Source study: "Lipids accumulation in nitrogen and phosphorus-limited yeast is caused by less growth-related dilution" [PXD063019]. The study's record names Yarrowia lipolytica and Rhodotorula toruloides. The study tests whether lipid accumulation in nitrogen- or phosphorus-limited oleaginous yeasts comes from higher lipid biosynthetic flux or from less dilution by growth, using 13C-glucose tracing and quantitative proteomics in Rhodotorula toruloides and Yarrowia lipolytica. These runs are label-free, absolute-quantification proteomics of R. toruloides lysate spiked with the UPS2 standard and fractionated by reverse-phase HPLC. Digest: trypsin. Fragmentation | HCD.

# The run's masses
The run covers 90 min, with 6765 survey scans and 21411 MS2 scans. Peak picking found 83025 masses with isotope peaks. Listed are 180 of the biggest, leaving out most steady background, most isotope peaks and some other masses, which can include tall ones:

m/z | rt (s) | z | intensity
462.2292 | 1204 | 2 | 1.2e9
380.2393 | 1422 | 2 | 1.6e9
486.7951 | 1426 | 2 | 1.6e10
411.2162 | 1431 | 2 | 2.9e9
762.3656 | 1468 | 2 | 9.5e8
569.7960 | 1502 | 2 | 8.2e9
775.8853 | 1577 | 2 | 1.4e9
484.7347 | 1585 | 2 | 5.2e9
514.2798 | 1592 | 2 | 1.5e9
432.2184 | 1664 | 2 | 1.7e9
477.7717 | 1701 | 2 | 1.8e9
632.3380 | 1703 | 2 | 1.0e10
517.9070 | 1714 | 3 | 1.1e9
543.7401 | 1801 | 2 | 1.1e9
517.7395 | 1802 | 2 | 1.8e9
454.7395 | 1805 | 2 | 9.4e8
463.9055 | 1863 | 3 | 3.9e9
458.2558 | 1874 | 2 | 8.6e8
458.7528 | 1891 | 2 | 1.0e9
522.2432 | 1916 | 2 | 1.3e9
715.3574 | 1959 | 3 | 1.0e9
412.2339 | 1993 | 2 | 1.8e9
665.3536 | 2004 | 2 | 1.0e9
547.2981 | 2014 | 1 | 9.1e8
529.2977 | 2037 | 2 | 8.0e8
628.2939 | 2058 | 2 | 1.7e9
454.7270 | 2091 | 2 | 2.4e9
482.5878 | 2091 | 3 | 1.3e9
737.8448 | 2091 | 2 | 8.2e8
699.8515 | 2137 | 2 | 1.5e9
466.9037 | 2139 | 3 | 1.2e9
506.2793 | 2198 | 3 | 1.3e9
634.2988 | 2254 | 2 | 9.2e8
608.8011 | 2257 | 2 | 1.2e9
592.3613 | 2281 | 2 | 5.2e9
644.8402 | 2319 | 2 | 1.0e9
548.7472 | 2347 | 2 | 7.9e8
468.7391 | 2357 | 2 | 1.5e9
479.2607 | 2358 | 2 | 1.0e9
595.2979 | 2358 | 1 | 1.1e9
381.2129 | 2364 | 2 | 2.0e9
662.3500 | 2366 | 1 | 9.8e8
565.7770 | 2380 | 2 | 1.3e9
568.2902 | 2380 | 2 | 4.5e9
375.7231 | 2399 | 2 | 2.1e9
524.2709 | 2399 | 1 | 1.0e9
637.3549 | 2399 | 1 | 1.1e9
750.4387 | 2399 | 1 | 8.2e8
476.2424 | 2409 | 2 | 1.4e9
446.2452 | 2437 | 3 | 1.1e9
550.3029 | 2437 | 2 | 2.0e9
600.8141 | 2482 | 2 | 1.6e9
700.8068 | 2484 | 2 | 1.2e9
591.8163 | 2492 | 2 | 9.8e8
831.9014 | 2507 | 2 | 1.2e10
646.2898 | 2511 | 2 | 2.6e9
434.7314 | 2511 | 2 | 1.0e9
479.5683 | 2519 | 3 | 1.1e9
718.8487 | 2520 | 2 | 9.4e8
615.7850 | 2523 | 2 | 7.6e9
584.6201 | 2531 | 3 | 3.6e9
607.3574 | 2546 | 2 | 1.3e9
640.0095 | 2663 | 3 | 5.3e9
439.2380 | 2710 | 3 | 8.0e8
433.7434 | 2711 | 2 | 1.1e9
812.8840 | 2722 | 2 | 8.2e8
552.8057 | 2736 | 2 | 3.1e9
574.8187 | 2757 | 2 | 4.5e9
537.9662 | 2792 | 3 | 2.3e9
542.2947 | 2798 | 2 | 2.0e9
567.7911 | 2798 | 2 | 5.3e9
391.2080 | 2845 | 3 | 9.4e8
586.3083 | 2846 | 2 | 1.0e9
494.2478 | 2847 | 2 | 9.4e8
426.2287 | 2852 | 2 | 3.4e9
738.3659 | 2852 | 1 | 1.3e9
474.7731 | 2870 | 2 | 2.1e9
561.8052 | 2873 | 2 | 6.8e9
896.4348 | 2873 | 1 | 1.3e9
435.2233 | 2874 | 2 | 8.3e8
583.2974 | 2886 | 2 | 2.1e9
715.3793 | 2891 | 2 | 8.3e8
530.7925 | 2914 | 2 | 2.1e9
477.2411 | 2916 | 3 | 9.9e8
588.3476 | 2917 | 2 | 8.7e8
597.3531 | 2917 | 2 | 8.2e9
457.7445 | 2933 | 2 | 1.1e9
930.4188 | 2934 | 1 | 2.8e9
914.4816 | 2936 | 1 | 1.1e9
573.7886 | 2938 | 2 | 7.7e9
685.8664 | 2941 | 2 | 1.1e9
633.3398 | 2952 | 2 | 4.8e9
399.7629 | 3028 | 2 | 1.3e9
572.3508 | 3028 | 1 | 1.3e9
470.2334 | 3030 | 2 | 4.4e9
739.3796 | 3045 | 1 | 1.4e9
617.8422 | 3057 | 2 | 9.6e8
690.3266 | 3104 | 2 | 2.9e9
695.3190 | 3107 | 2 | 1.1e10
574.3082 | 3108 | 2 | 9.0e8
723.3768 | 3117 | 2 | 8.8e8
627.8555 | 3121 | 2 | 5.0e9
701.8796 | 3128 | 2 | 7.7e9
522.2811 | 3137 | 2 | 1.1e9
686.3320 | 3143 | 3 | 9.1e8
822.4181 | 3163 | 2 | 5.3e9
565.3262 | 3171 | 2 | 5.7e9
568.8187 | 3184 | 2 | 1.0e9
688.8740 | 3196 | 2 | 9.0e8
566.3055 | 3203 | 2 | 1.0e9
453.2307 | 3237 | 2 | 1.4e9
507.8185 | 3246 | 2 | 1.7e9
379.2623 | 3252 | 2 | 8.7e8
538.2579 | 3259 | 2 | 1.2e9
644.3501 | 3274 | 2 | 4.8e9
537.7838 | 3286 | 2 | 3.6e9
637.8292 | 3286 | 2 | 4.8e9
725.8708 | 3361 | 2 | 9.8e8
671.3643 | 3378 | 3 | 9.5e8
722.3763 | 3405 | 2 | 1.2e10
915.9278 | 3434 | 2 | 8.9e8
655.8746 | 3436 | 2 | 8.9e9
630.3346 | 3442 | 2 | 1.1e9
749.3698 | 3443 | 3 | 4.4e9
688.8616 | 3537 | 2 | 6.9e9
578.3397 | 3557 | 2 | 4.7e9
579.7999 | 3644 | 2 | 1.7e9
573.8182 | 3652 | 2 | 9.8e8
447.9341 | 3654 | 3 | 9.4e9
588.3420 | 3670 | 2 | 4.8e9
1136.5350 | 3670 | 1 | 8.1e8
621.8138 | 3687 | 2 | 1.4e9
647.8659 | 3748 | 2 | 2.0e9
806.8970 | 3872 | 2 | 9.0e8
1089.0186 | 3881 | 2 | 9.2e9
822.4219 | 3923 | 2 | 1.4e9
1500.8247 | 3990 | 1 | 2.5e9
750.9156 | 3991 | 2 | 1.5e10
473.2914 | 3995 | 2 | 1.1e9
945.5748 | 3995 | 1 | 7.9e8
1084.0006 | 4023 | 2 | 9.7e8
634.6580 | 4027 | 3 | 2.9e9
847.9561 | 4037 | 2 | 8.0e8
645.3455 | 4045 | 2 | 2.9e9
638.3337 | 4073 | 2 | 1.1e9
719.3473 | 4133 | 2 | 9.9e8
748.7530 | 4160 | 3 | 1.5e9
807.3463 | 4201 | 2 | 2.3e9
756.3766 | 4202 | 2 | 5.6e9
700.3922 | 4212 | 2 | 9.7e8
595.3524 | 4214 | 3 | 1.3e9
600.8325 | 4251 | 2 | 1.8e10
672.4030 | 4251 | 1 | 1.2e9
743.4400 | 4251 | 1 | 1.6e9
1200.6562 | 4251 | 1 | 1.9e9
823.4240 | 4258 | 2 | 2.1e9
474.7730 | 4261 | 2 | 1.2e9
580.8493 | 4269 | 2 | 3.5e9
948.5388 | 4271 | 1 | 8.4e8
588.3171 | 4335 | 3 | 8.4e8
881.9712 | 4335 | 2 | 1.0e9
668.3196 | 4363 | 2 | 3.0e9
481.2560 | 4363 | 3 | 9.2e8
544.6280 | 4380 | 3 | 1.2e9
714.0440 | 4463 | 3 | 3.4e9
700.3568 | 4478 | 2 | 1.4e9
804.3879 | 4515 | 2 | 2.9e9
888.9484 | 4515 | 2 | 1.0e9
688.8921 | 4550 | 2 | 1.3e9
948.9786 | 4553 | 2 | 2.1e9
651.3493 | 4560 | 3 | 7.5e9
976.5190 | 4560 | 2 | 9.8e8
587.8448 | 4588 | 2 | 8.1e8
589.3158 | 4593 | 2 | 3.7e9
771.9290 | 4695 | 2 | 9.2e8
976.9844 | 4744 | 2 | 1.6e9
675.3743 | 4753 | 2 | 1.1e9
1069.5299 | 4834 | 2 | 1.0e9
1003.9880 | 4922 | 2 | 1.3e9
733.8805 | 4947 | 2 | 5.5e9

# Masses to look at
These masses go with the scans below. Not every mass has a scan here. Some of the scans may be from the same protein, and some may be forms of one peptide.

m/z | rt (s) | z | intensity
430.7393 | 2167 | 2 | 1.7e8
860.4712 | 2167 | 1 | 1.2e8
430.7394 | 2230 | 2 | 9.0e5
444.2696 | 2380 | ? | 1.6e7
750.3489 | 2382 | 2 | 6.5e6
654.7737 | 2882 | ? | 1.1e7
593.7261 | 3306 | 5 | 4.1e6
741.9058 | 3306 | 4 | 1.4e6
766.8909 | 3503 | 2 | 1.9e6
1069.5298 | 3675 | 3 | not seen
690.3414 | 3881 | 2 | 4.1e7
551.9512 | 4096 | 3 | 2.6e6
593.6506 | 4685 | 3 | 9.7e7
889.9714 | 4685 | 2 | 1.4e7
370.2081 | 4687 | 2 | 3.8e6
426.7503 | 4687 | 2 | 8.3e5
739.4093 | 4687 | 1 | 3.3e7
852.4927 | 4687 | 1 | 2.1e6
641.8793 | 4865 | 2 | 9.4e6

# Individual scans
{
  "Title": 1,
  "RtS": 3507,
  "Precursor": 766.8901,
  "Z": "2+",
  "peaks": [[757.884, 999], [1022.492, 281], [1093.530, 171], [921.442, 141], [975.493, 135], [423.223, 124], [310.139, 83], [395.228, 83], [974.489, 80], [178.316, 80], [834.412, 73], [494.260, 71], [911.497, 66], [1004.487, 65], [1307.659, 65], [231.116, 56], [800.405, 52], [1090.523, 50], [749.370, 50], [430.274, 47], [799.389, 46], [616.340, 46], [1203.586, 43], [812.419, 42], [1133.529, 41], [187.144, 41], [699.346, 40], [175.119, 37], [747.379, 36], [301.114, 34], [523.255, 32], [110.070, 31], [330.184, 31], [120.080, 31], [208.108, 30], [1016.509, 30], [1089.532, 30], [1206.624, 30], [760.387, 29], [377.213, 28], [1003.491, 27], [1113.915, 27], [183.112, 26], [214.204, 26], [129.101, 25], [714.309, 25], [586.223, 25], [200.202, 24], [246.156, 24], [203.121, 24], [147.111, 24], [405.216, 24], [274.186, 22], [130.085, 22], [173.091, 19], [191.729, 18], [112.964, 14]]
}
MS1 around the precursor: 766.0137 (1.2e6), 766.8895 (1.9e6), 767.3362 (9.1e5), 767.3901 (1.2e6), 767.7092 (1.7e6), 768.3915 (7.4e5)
Proposed peptides:
1) QPTLATSSMADALAR (almost certain, 99%)
Marked peaks:
173.091 → internal-AT
175.119 → y1
208.108 → b2-H2O
246.156 → y2
310.139 → b3-NH3
423.223 → b4-NH3
430.274 → y4
494.260 → b5-NH3
616.340 → y6
747.379 → y7
757.884 → p-H2O 2+
834.412 → y8
921.442 → y9
1004.487 → y10-H2O
1022.492 → y10
1093.530 → y11
1307.659 → y13

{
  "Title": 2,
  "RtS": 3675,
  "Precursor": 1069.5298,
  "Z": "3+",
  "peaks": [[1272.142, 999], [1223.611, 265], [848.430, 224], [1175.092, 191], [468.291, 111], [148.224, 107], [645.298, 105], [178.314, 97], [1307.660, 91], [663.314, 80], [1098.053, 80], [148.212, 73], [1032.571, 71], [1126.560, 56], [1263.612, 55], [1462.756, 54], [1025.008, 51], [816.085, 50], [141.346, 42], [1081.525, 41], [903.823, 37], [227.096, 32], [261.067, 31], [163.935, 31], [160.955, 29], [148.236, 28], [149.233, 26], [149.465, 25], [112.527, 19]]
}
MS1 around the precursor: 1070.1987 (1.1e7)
Proposed peptides:
1) LGSGGGYAPPPGPPPQAQNPFADQVEHAPPVR via the M+1 peak (highly likely, 90%)
Marked peaks:
468.291 → y4
645.298 → b8-H2O
663.314 → b8
1032.571 → y9
1098.053 → y20 2+
1126.560 → y21 2+
1175.092 → y22 2+
1223.611 → y23 2+
1263.612 → y24-NH3 2+
1272.142 → y24 2+
1307.660 → y25 2+
1462.756 → y13

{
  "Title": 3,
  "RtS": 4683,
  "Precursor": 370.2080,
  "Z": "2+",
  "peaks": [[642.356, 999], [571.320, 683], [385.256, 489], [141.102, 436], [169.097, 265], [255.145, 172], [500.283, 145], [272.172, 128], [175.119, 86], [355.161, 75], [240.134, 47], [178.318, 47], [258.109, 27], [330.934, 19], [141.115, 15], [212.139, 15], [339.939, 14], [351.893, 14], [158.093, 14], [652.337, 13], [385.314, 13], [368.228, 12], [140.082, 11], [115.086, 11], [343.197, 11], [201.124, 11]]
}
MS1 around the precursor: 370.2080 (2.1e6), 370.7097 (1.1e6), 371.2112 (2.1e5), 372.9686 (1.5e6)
Proposed peptides:
1) PAADIPR (almost certain, 99%)
Marked peaks:
141.102 → a2
158.093 → y1-NH3
169.097 → b2
175.119 → y1
212.139 → a3
240.134 → b3
255.145 → y2-NH3
258.109 → internal-AAD
272.172 → y2
355.161 → b4
368.228 → y3-NH3
385.256 → y3
500.283 → y4
571.320 → y5
642.356 → y6

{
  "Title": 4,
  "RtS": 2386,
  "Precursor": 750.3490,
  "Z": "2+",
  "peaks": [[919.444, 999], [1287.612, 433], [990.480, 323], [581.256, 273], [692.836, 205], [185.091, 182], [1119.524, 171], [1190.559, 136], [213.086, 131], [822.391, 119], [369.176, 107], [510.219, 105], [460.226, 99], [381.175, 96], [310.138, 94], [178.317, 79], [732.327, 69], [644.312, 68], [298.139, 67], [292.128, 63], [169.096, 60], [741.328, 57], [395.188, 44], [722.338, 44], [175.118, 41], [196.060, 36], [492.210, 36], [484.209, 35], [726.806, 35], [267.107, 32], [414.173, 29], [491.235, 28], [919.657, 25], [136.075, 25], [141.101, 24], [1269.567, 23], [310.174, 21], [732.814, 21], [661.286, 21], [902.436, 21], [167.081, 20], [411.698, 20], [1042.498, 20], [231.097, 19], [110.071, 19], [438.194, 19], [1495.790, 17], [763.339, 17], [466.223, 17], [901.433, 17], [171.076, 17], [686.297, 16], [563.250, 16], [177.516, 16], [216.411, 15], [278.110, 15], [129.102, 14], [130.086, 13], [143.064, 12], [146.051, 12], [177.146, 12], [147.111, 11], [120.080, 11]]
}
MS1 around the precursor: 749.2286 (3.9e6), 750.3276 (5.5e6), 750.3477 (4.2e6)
Proposed peptides:
1) DPPAEAPPAYGMQR (almost certain, 99%)
Marked peaks:
136.075 → imm. Y
141.101 → internal-PA-CO
169.096 → internal-PA
175.118 → y1
185.091 → a2
213.086 → b2
292.128 → b3-H2O
298.139 → internal-PAE
310.138 → b3
369.176 → internal-PAEA
381.175 → b4
395.188 → internal-PPAE
411.698 → y7 2+
460.226 → y8 2+
491.235 → y4
492.210 → b5-H2O
510.219 → b5
563.250 → b6-H2O
581.256 → b6
644.312 → y12 2+
692.836 → y13 2+
822.391 → y7
919.444 → y8
990.480 → y9
1119.524 → y10
1190.559 → y11
1287.612 → y12

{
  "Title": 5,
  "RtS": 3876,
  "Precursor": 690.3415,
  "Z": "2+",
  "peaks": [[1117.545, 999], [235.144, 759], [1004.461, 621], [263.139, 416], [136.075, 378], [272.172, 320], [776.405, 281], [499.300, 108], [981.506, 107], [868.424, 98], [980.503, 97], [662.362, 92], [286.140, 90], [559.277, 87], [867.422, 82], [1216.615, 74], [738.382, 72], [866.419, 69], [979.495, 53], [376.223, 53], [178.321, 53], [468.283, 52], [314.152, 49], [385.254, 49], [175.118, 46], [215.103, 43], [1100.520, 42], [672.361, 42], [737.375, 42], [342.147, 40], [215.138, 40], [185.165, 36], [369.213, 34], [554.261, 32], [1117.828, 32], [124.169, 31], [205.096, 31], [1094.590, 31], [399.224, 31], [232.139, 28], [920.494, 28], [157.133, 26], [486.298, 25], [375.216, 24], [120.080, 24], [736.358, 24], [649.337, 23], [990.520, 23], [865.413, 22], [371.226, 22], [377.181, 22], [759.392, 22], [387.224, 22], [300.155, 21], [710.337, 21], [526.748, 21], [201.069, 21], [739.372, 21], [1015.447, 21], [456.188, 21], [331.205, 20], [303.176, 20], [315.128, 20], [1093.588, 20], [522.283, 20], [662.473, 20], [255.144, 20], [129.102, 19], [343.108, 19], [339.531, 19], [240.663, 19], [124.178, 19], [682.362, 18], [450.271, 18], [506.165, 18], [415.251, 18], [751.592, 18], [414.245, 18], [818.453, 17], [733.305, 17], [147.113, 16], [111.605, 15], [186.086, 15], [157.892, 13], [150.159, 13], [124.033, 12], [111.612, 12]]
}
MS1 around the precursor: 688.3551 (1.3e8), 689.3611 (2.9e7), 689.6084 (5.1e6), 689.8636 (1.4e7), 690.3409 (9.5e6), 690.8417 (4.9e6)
Proposed peptides:
1) YVLC(nem)NYNIPR (almost certain, 99%)
Marked peaks:
136.075 → imm. Y
175.118 → y1
235.144 → a2
255.144 → y2-NH3
263.139 → b2
272.172 → y2
314.152 → internal-LC(nem)-CO
342.147 → internal-LC(nem)
343.108 → internal-C(nem)N
376.223 → b3
385.254 → y3
456.188 → internal-LC(nem)N
499.300 → y4
559.277 → y8 2+
662.362 → y5
776.405 → y6
1004.461 → y7
1100.520 → y8-NH3
1117.545 → y8
1216.615 → y9
Likely co-fragmented peptide: VDALLESQFAAGR [z=2] - b2 215.103, y2 232.139, b3 286.140, y3 303.176, b4 399.224, y6 649.337, y8 865.413

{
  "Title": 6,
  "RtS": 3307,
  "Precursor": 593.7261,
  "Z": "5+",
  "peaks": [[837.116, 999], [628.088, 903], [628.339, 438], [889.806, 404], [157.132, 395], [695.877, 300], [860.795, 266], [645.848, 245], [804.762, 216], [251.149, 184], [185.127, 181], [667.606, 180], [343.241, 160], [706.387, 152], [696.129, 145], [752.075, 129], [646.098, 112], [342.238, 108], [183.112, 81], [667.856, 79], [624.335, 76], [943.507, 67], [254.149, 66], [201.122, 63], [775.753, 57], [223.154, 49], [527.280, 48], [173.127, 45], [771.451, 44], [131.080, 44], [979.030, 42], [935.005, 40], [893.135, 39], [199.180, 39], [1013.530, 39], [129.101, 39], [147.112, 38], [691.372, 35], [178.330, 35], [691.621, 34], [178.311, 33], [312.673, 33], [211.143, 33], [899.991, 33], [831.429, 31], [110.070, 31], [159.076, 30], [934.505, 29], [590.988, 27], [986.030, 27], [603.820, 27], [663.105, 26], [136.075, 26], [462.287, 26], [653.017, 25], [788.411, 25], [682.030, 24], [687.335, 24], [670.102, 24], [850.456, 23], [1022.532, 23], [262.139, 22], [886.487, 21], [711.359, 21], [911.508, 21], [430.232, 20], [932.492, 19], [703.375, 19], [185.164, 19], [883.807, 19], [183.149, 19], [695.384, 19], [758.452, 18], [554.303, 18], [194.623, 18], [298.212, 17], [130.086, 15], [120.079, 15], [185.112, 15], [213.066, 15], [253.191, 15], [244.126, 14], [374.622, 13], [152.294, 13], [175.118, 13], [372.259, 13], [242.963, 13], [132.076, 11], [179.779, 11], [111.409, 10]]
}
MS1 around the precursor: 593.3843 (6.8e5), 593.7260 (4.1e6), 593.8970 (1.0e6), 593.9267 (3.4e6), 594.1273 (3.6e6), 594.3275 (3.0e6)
Proposed peptides:
1) ALLSAPSAHPRPSTPLRPFSAVSPPPADK (almost certain, 99%)
Marked peaks:
110.070 → imm. H
120.079 → imm. F
129.101 → y1-H2O
130.086 → y1-NH3
131.080 → internal-SA-CO
147.112 → y1
157.132 → a2
159.076 → internal-SA
173.127 → internal-LS-CO
183.112 → internal-LS-H2O
183.149 → internal-PL-CO
185.127 → b2
201.122 → internal-LS
211.143 → internal-PL
244.126 → y2-H2O
262.139 → y2
298.212 → b3
312.673 → y6 2+
430.232 → y4
527.280 → y5
624.335 → y6
695.384 → b20 3+
706.387 → y20 3+
711.359 → y7
752.075 → b22 3+
775.753 → y22 3+
804.762 → y23 3+
837.116 → y24 3+
860.795 → y25 3+
889.806 → y26 3+
932.492 → y18 2+

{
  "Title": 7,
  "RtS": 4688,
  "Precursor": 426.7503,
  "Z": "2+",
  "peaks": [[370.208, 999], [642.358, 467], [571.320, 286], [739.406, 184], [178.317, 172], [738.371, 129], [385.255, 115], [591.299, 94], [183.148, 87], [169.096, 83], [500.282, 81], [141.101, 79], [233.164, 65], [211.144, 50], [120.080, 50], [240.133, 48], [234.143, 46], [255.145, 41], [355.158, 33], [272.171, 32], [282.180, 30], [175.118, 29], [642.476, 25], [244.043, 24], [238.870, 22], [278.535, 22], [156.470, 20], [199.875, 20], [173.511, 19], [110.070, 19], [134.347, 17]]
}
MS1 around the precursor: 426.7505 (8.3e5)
Compared with scan 3, this peptide measures about 113.08 Da heavier. The two peak together, so the shorter may have broken off the longer in the ion source. The peaks in common include scan 3's y1, y2, y3, y4, y5 and y6. Shifted by that mass: that scan's b2 to 282.180 (b3 here).
Proposed peptides:
1) LPAADIPR (almost certain, 99%)
Marked peaks:
141.101 → internal-PA-CO
169.096 → internal-PA
175.118 → y1
183.148 → a2
211.144 → b2
240.133 → internal-PAA
255.145 → y2-NH3
272.171 → y2
282.180 → b3
355.158 → internal-PAAD
370.208 → y7 2+
385.255 → y3
500.282 → y4
571.320 → y5
642.358 → y6
739.406 → y7

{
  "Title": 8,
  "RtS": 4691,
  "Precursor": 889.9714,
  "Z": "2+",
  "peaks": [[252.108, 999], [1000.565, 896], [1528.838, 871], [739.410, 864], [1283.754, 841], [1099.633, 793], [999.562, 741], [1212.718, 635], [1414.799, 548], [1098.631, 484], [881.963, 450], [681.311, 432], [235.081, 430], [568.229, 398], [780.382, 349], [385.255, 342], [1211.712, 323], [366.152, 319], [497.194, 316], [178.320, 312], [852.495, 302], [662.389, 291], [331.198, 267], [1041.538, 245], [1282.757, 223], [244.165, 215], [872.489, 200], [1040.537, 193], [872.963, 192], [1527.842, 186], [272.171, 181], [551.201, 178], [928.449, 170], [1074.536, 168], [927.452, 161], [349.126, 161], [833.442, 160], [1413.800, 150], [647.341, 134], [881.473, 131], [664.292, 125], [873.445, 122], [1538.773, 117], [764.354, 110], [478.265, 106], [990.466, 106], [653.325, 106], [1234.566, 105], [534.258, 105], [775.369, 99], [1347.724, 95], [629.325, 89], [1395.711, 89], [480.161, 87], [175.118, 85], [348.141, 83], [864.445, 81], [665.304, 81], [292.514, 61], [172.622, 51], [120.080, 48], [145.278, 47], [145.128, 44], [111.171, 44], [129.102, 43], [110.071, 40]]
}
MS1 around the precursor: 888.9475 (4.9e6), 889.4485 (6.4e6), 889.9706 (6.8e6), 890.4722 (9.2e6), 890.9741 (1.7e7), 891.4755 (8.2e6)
Relative to scan 7, the neutral mass is about 926.44 Da heavier. The two peak together, so the shorter may have broken off the longer in the ion source. Shared peaks include scan 7's y1, y2, y3 and y7.
Proposed peptides:
1) NHNMALVFLPAADIPR (almost certain, 99%)
Marked peaks:
110.071 → imm. H
120.080 → imm. F
175.118 → y1
235.081 → b2-NH3
252.108 → b2
272.171 → y2
348.141 → b3-H2O
349.126 → b3-NH3
366.152 → b3
385.255 → y3
480.161 → b4-NH3
497.194 → b4
551.201 → b5-NH3
568.229 → b5
664.292 → b6-NH3
681.311 → b6
739.410 → y7
780.382 → b7
852.495 → y8
927.452 → b8
928.449 → b8 M+1
999.562 → y9
1000.565 → y9 M+1
1040.537 → b9
1041.538 → b9 M+1
1098.631 → y10
1211.712 → y11
1282.757 → y12
1413.800 → y13
1527.842 → y14

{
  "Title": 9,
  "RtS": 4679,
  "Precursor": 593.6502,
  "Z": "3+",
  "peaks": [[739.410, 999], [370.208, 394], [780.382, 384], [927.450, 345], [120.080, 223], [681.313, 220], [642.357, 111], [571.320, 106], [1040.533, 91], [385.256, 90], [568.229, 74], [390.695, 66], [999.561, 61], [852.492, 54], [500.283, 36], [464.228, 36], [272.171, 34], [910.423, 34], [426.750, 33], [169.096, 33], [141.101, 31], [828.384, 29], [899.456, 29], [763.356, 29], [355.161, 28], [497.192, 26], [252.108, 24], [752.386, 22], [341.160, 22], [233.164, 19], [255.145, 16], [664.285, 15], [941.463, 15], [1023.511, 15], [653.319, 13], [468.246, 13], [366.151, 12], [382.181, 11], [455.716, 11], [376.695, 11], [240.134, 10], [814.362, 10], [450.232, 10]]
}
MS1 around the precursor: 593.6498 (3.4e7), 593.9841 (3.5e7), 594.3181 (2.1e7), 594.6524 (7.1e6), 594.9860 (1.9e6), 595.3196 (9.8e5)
Same neutral mass as scan 8, at another charge and at about the same time. Recurring here: that scan's b7, b8, b9, y2, y3, y7, y8 and y9.
Proposed peptides:
1) NHNMALVFLPAADIPR (almost certain, 99%)
Marked peaks:
120.080 → imm. F
141.101 → internal-PA-CO
169.096 → internal-PA
240.134 → internal-PAA
252.108 → b2
255.145 → y2-NH3
272.171 → y2
341.160 → b6 2+
355.161 → internal-PAAD
366.151 → b3
370.208 → y7 2+
382.181 → b7-NH3 2+
385.256 → y3
390.695 → b7 2+
426.750 → y8 2+
455.716 → b8-NH3 2+
464.228 → b8 2+
468.246 → internal-PAADI
497.192 → b4
500.283 → y4
568.229 → b5
571.320 → y5
642.357 → y6
653.319 → a6
664.285 → b6-NH3
681.313 → b6
739.410 → y7
752.386 → a7
763.356 → b7-NH3
780.382 → b7
852.492 → y8
899.456 → a8
910.423 → b8-NH3
927.450 → b8
999.561 → y9
1023.511 → b9-NH3
1040.533 → b9

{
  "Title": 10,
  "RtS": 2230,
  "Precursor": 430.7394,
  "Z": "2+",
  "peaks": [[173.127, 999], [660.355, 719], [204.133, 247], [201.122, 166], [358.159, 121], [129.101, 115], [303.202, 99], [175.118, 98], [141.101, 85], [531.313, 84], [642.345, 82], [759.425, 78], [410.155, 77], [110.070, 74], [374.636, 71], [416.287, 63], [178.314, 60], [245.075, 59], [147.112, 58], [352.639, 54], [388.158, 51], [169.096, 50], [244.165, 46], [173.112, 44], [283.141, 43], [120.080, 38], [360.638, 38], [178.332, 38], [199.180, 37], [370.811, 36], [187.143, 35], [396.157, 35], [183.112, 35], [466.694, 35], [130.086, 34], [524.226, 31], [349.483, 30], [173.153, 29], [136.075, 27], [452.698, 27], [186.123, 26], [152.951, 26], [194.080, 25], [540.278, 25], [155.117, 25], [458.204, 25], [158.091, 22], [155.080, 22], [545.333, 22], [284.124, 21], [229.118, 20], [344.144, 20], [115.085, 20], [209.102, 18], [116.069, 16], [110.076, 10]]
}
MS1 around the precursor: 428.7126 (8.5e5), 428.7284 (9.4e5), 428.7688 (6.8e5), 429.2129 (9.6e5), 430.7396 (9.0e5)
Proposed peptides:
1) TVEDLVGK (almost certain, 99%)
Marked peaks:
129.101 → y1-H2O
130.086 → y1-NH3
147.112 → y1
173.127 → a2
183.112 → b2-H2O
186.123 → y2-H2O
201.122 → b2
204.133 → y2
229.118 → internal-VE
245.075 → internal-ED
303.202 → y3
344.144 → internal-VED
358.159 → internal-EDL
416.287 → y4
531.313 → y5
642.345 → y6-H2O
660.355 → y6
759.425 → y7

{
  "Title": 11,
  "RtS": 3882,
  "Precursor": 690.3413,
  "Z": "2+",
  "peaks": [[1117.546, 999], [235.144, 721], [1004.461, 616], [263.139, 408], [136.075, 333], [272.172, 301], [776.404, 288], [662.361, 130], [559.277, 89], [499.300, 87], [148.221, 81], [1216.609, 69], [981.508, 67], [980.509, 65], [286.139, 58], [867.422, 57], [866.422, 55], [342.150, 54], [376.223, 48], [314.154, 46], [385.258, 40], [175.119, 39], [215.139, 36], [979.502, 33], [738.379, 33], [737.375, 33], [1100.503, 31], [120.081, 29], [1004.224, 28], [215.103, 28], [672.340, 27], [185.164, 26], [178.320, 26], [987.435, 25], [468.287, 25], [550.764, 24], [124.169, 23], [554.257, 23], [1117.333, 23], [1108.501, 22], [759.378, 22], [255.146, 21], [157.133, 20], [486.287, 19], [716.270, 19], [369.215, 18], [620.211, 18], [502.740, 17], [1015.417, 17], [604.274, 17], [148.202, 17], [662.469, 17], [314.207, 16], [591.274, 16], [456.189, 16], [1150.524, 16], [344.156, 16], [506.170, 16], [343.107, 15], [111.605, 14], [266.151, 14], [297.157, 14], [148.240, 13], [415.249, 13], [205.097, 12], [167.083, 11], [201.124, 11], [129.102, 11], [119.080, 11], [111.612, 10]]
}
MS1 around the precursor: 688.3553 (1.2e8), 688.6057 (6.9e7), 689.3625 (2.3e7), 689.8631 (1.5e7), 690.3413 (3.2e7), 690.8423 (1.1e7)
The same precursor as scan 5 and at about the same time. The peaks in common include that scan's y3, y4, y5, y6, y7, y8, y8 2+ and y9.
Proposed peptides:
1) YVLC(nem)NYNIPR (almost certain, 99%)
Marked peaks:
136.075 → imm. Y
175.119 → y1
235.144 → a2
255.146 → y2-NH3
263.139 → b2
272.172 → y2
314.154 → internal-LC(nem)-CO
342.150 → internal-LC(nem)
343.107 → internal-C(nem)N
376.223 → b3
385.258 → y3
456.189 → internal-LC(nem)N
499.300 → y4
506.170 → internal-C(nem)NY
550.764 → y8-NH3 2+
559.277 → y8 2+
604.274 → b4
620.211 → internal-C(nem)NYN
662.361 → y5
759.378 → y6-NH3
776.404 → y6
987.435 → y7-NH3
1004.461 → y7
1117.546 → y8
1216.609 → y9

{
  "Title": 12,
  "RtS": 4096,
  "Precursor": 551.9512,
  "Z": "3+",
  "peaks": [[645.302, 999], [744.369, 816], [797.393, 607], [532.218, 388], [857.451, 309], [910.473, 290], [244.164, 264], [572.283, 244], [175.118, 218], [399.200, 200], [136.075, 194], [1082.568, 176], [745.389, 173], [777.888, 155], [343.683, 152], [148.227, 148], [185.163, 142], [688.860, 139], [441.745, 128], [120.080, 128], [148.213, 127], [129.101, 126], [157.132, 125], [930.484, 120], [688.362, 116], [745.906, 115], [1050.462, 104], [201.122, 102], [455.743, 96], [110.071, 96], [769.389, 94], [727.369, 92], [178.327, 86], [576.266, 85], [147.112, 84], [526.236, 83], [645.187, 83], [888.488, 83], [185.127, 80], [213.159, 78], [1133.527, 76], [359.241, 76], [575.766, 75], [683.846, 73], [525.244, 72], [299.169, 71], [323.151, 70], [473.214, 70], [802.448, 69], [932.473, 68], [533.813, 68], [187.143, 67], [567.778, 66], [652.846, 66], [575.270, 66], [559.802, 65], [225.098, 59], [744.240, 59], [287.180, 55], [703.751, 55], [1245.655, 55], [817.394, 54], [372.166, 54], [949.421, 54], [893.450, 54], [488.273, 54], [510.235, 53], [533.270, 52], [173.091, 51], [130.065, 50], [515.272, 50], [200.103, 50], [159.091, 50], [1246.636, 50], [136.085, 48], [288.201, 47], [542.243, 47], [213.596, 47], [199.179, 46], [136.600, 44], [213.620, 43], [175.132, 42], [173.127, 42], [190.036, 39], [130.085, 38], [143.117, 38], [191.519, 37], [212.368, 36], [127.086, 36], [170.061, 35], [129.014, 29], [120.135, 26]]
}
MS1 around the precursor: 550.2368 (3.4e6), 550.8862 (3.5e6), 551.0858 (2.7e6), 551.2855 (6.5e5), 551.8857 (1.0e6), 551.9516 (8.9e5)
Proposed peptides:
1) VTSHFPQIVLC(nem)ER (almost certain, 99%)
Marked peaks:
110.071 → imm. H
120.080 → imm. F
173.127 → a2
175.118 → y1
185.163 → internal-IV-CO
201.122 → b2
213.159 → internal-IV
225.098 → internal-SH
323.151 → y4 2+
372.166 → internal-SHF
399.200 → b7 2+
455.743 → b8 2+
473.214 → internal-TSHF
532.218 → y3
533.270 → y8-NH3 2+
572.283 → b5
645.302 → y4
683.846 → y10 2+
727.369 → y11 2+
744.369 → y5
769.389 → y12-NH3 2+
777.888 → y12 2+
797.393 → b7
857.451 → y6
893.450 → b8-NH3
910.473 → b8
1082.568 → y8

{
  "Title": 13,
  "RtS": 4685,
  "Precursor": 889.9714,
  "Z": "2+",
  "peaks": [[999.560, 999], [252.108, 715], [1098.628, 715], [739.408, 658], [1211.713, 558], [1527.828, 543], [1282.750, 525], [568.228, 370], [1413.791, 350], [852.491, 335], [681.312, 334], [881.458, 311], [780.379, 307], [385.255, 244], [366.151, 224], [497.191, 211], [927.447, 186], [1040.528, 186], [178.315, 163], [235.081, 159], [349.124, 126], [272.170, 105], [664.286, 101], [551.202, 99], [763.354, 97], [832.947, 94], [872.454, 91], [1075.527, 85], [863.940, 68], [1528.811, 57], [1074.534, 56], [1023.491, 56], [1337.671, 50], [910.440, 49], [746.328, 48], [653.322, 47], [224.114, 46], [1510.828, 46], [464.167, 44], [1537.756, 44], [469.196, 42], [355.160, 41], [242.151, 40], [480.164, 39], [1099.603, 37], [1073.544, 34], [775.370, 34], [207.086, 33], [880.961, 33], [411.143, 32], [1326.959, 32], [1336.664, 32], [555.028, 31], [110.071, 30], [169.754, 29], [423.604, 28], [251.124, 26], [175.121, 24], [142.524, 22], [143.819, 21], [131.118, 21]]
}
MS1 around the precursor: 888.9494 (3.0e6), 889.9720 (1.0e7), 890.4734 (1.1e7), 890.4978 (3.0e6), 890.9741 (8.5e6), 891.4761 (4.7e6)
The same precursor as scan 8 and at about the same time. The peaks in common include that scan's y7, y8, y9, y10, y11, y12, y13 and y14.
Proposed peptides:
1) NHNMALVFLPAADIPR (almost certain, 99%)
Marked peaks:
110.071 → imm. H
175.121 → y1
224.114 → a2
235.081 → b2-NH3
252.108 → b2
272.170 → y2
349.124 → b3-NH3
355.160 → internal-PAAD
366.151 → b3
385.255 → y3
469.196 → a4
480.164 → b4-NH3
497.191 → b4
551.202 → b5-NH3
568.228 → b5
653.322 → a6
664.286 → b6-NH3
681.312 → b6
739.408 → y7
763.354 → b7-NH3
780.379 → b7
832.947 → y15 2+
852.491 → y8
880.961 → p-H2O 2+
881.458 → p-NH3 2+
927.447 → b8
999.560 → y9
1040.528 → b9
1098.628 → y10
1211.713 → y11
1282.750 → y12
1413.791 → y13
1527.828 → y14

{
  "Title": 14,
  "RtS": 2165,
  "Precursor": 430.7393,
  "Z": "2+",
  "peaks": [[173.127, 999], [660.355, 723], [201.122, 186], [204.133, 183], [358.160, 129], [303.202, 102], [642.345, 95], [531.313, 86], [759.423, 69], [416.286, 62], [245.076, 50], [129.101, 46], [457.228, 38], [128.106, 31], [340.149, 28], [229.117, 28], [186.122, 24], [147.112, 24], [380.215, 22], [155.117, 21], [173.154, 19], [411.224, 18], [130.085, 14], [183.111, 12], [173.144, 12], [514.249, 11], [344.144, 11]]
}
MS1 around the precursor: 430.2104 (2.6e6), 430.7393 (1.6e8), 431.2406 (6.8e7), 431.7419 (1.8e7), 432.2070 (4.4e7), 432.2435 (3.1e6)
Same precursor as scan 10. The peaks in common include scan 10's b2, y1, y2, y3, y4, y5, y6 and y7.
Proposed peptides:
1) TVEDLVGK (almost certain, 99%)
Marked peaks:
129.101 → y1-H2O
130.085 → y1-NH3
147.112 → y1
173.127 → a2
183.111 → b2-H2O
186.122 → y2-H2O
201.122 → b2
204.133 → y2
229.117 → internal-VE
245.076 → internal-ED
303.202 → y3
340.149 → internal-EDL-H2O
344.144 → internal-VED
358.160 → internal-EDL
380.215 → y7 2+
416.286 → y4
457.228 → internal-VEDL
531.313 → y5
642.345 → y6-H2O
660.355 → y6
759.423 → y7

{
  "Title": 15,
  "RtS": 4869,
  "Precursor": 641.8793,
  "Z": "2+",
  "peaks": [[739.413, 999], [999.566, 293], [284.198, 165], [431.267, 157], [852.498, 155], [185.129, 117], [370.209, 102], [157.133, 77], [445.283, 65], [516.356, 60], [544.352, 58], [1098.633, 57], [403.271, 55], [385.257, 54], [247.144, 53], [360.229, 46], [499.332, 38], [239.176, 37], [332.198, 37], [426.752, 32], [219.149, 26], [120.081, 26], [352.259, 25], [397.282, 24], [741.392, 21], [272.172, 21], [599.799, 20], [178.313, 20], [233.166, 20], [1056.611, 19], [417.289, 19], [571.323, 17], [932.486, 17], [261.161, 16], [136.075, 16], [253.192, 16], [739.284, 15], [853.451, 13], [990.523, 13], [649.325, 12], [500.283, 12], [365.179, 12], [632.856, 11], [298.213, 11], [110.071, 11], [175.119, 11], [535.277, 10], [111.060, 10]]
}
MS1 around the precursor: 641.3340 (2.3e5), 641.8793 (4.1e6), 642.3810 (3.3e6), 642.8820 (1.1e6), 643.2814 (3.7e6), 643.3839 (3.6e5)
Relative to scan 7, this peptide measures about 430.26 Da heavier. Recurring here: scan 7's y1, y2, y3, y4, y5, y7 and y7 2+.
Proposed peptides:
1) ALVFLPAADIPR (almost certain, 99%)
Marked peaks:
120.081 → imm. F
157.133 → a2
175.119 → y1
185.129 → b2
219.149 → internal-VF-CO
233.166 → internal-FL-CO
247.144 → internal-VF
261.161 → internal-FL
272.172 → y2
284.198 → b3
360.229 → internal-LVF
370.209 → y7 2+
385.257 → y3
403.271 → a4
426.752 → y8 2+
431.267 → b4
500.283 → y4
516.356 → a5
544.352 → b5
571.323 → y5
739.413 → y7
852.498 → y8
999.566 → y9
1098.633 → y10

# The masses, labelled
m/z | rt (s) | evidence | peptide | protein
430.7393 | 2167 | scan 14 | TVEDLVGK | ATP phosphoribosyltransferase (A0A2T0A1B0)
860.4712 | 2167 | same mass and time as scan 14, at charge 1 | TVEDLVGK | ATP phosphoribosyltransferase (A0A2T0A1B0)
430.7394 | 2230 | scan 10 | TVEDLVGK | ATP phosphoribosyltransferase (A0A2T0A1B0)
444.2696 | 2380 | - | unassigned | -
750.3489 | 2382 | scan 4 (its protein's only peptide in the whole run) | DPPAEAPPAYGMQR | Uncharacterized protein (A0A2T0A4U0) (rests on one peptide)
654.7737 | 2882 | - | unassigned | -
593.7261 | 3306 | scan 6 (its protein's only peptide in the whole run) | ALLSAPSAHPRPSTPLRPFSAVSPPPADK | FGENESH: predicted gene_1.177 protein (A0A0K3CB07) (rests on one peptide)
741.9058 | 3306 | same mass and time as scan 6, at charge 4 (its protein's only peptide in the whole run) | ALLSAPSAHPRPSTPLRPFSAVSPPPADK | FGENESH: predicted gene_1.177 protein (A0A0K3CB07) (rests on one peptide)
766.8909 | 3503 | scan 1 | QPTLATSSMADALAR | 1-phosphatidylinositol-3-phosphate 5-kinase (A0A0K3CDF7)
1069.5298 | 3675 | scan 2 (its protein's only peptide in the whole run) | LGSGGGYAPPPGPPPQAQNPFADQVEHAPPVR via the M+1 peak | Uncharacterized protein (A0A2T0A4U0) (rests on one peptide)
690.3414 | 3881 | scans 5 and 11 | YVLC(nem)NYNIPR | ATP phosphoribosyltransferase (A0A2T0A1B0)
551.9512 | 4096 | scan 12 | VTSHFPQIVLC(nem)ER | 1-phosphatidylinositol-3-phosphate 5-kinase (A0A0K3CDF7)
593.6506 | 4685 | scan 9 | NHNMALVFLPAADIPR | ATP phosphoribosyltransferase (A0A2T0A1B0)
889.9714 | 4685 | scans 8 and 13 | NHNMALVFLPAADIPR | ATP phosphoribosyltransferase (A0A2T0A1B0)
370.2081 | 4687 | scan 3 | PAADIPR | ATP phosphoribosyltransferase (A0A2T0A1B0)
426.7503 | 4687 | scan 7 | LPAADIPR | ATP phosphoribosyltransferase (A0A2T0A1B0)
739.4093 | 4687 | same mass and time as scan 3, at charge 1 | PAADIPR | ATP phosphoribosyltransferase (A0A2T0A1B0)
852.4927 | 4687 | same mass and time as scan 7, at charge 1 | LPAADIPR | ATP phosphoribosyltransferase (A0A2T0A1B0)
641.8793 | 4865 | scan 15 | ALVFLPAADIPR | ATP phosphoribosyltransferase (A0A2T0A1B0)

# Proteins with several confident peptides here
- Scans 1 and 12: 2 peptides of 1-phosphatidylinositol-3-phosphate 5-kinase (FGENESH: predicted gene_5.344, A0A0K3CDF7). These scans cover residues 811-823 and 1947-1961 of its 2464 residues.
- Scans 2 and 4: 2 peptides of Uncharacterized protein (AAT19DRAFT_15778, A0A2T0A4U0). These scans cover residues 4-17 and 264-295 of its 331 residues.
- Scans 3, 5, 7, 8, 9, 10, 11, 13, 14 and 15: 6 peptides of ATP phosphoribosyltransferase (AAT19DRAFT_9888, A0A2T0A1B0). These scans cover residues 51-66, 117-124 and 231-240 of its 303 residues.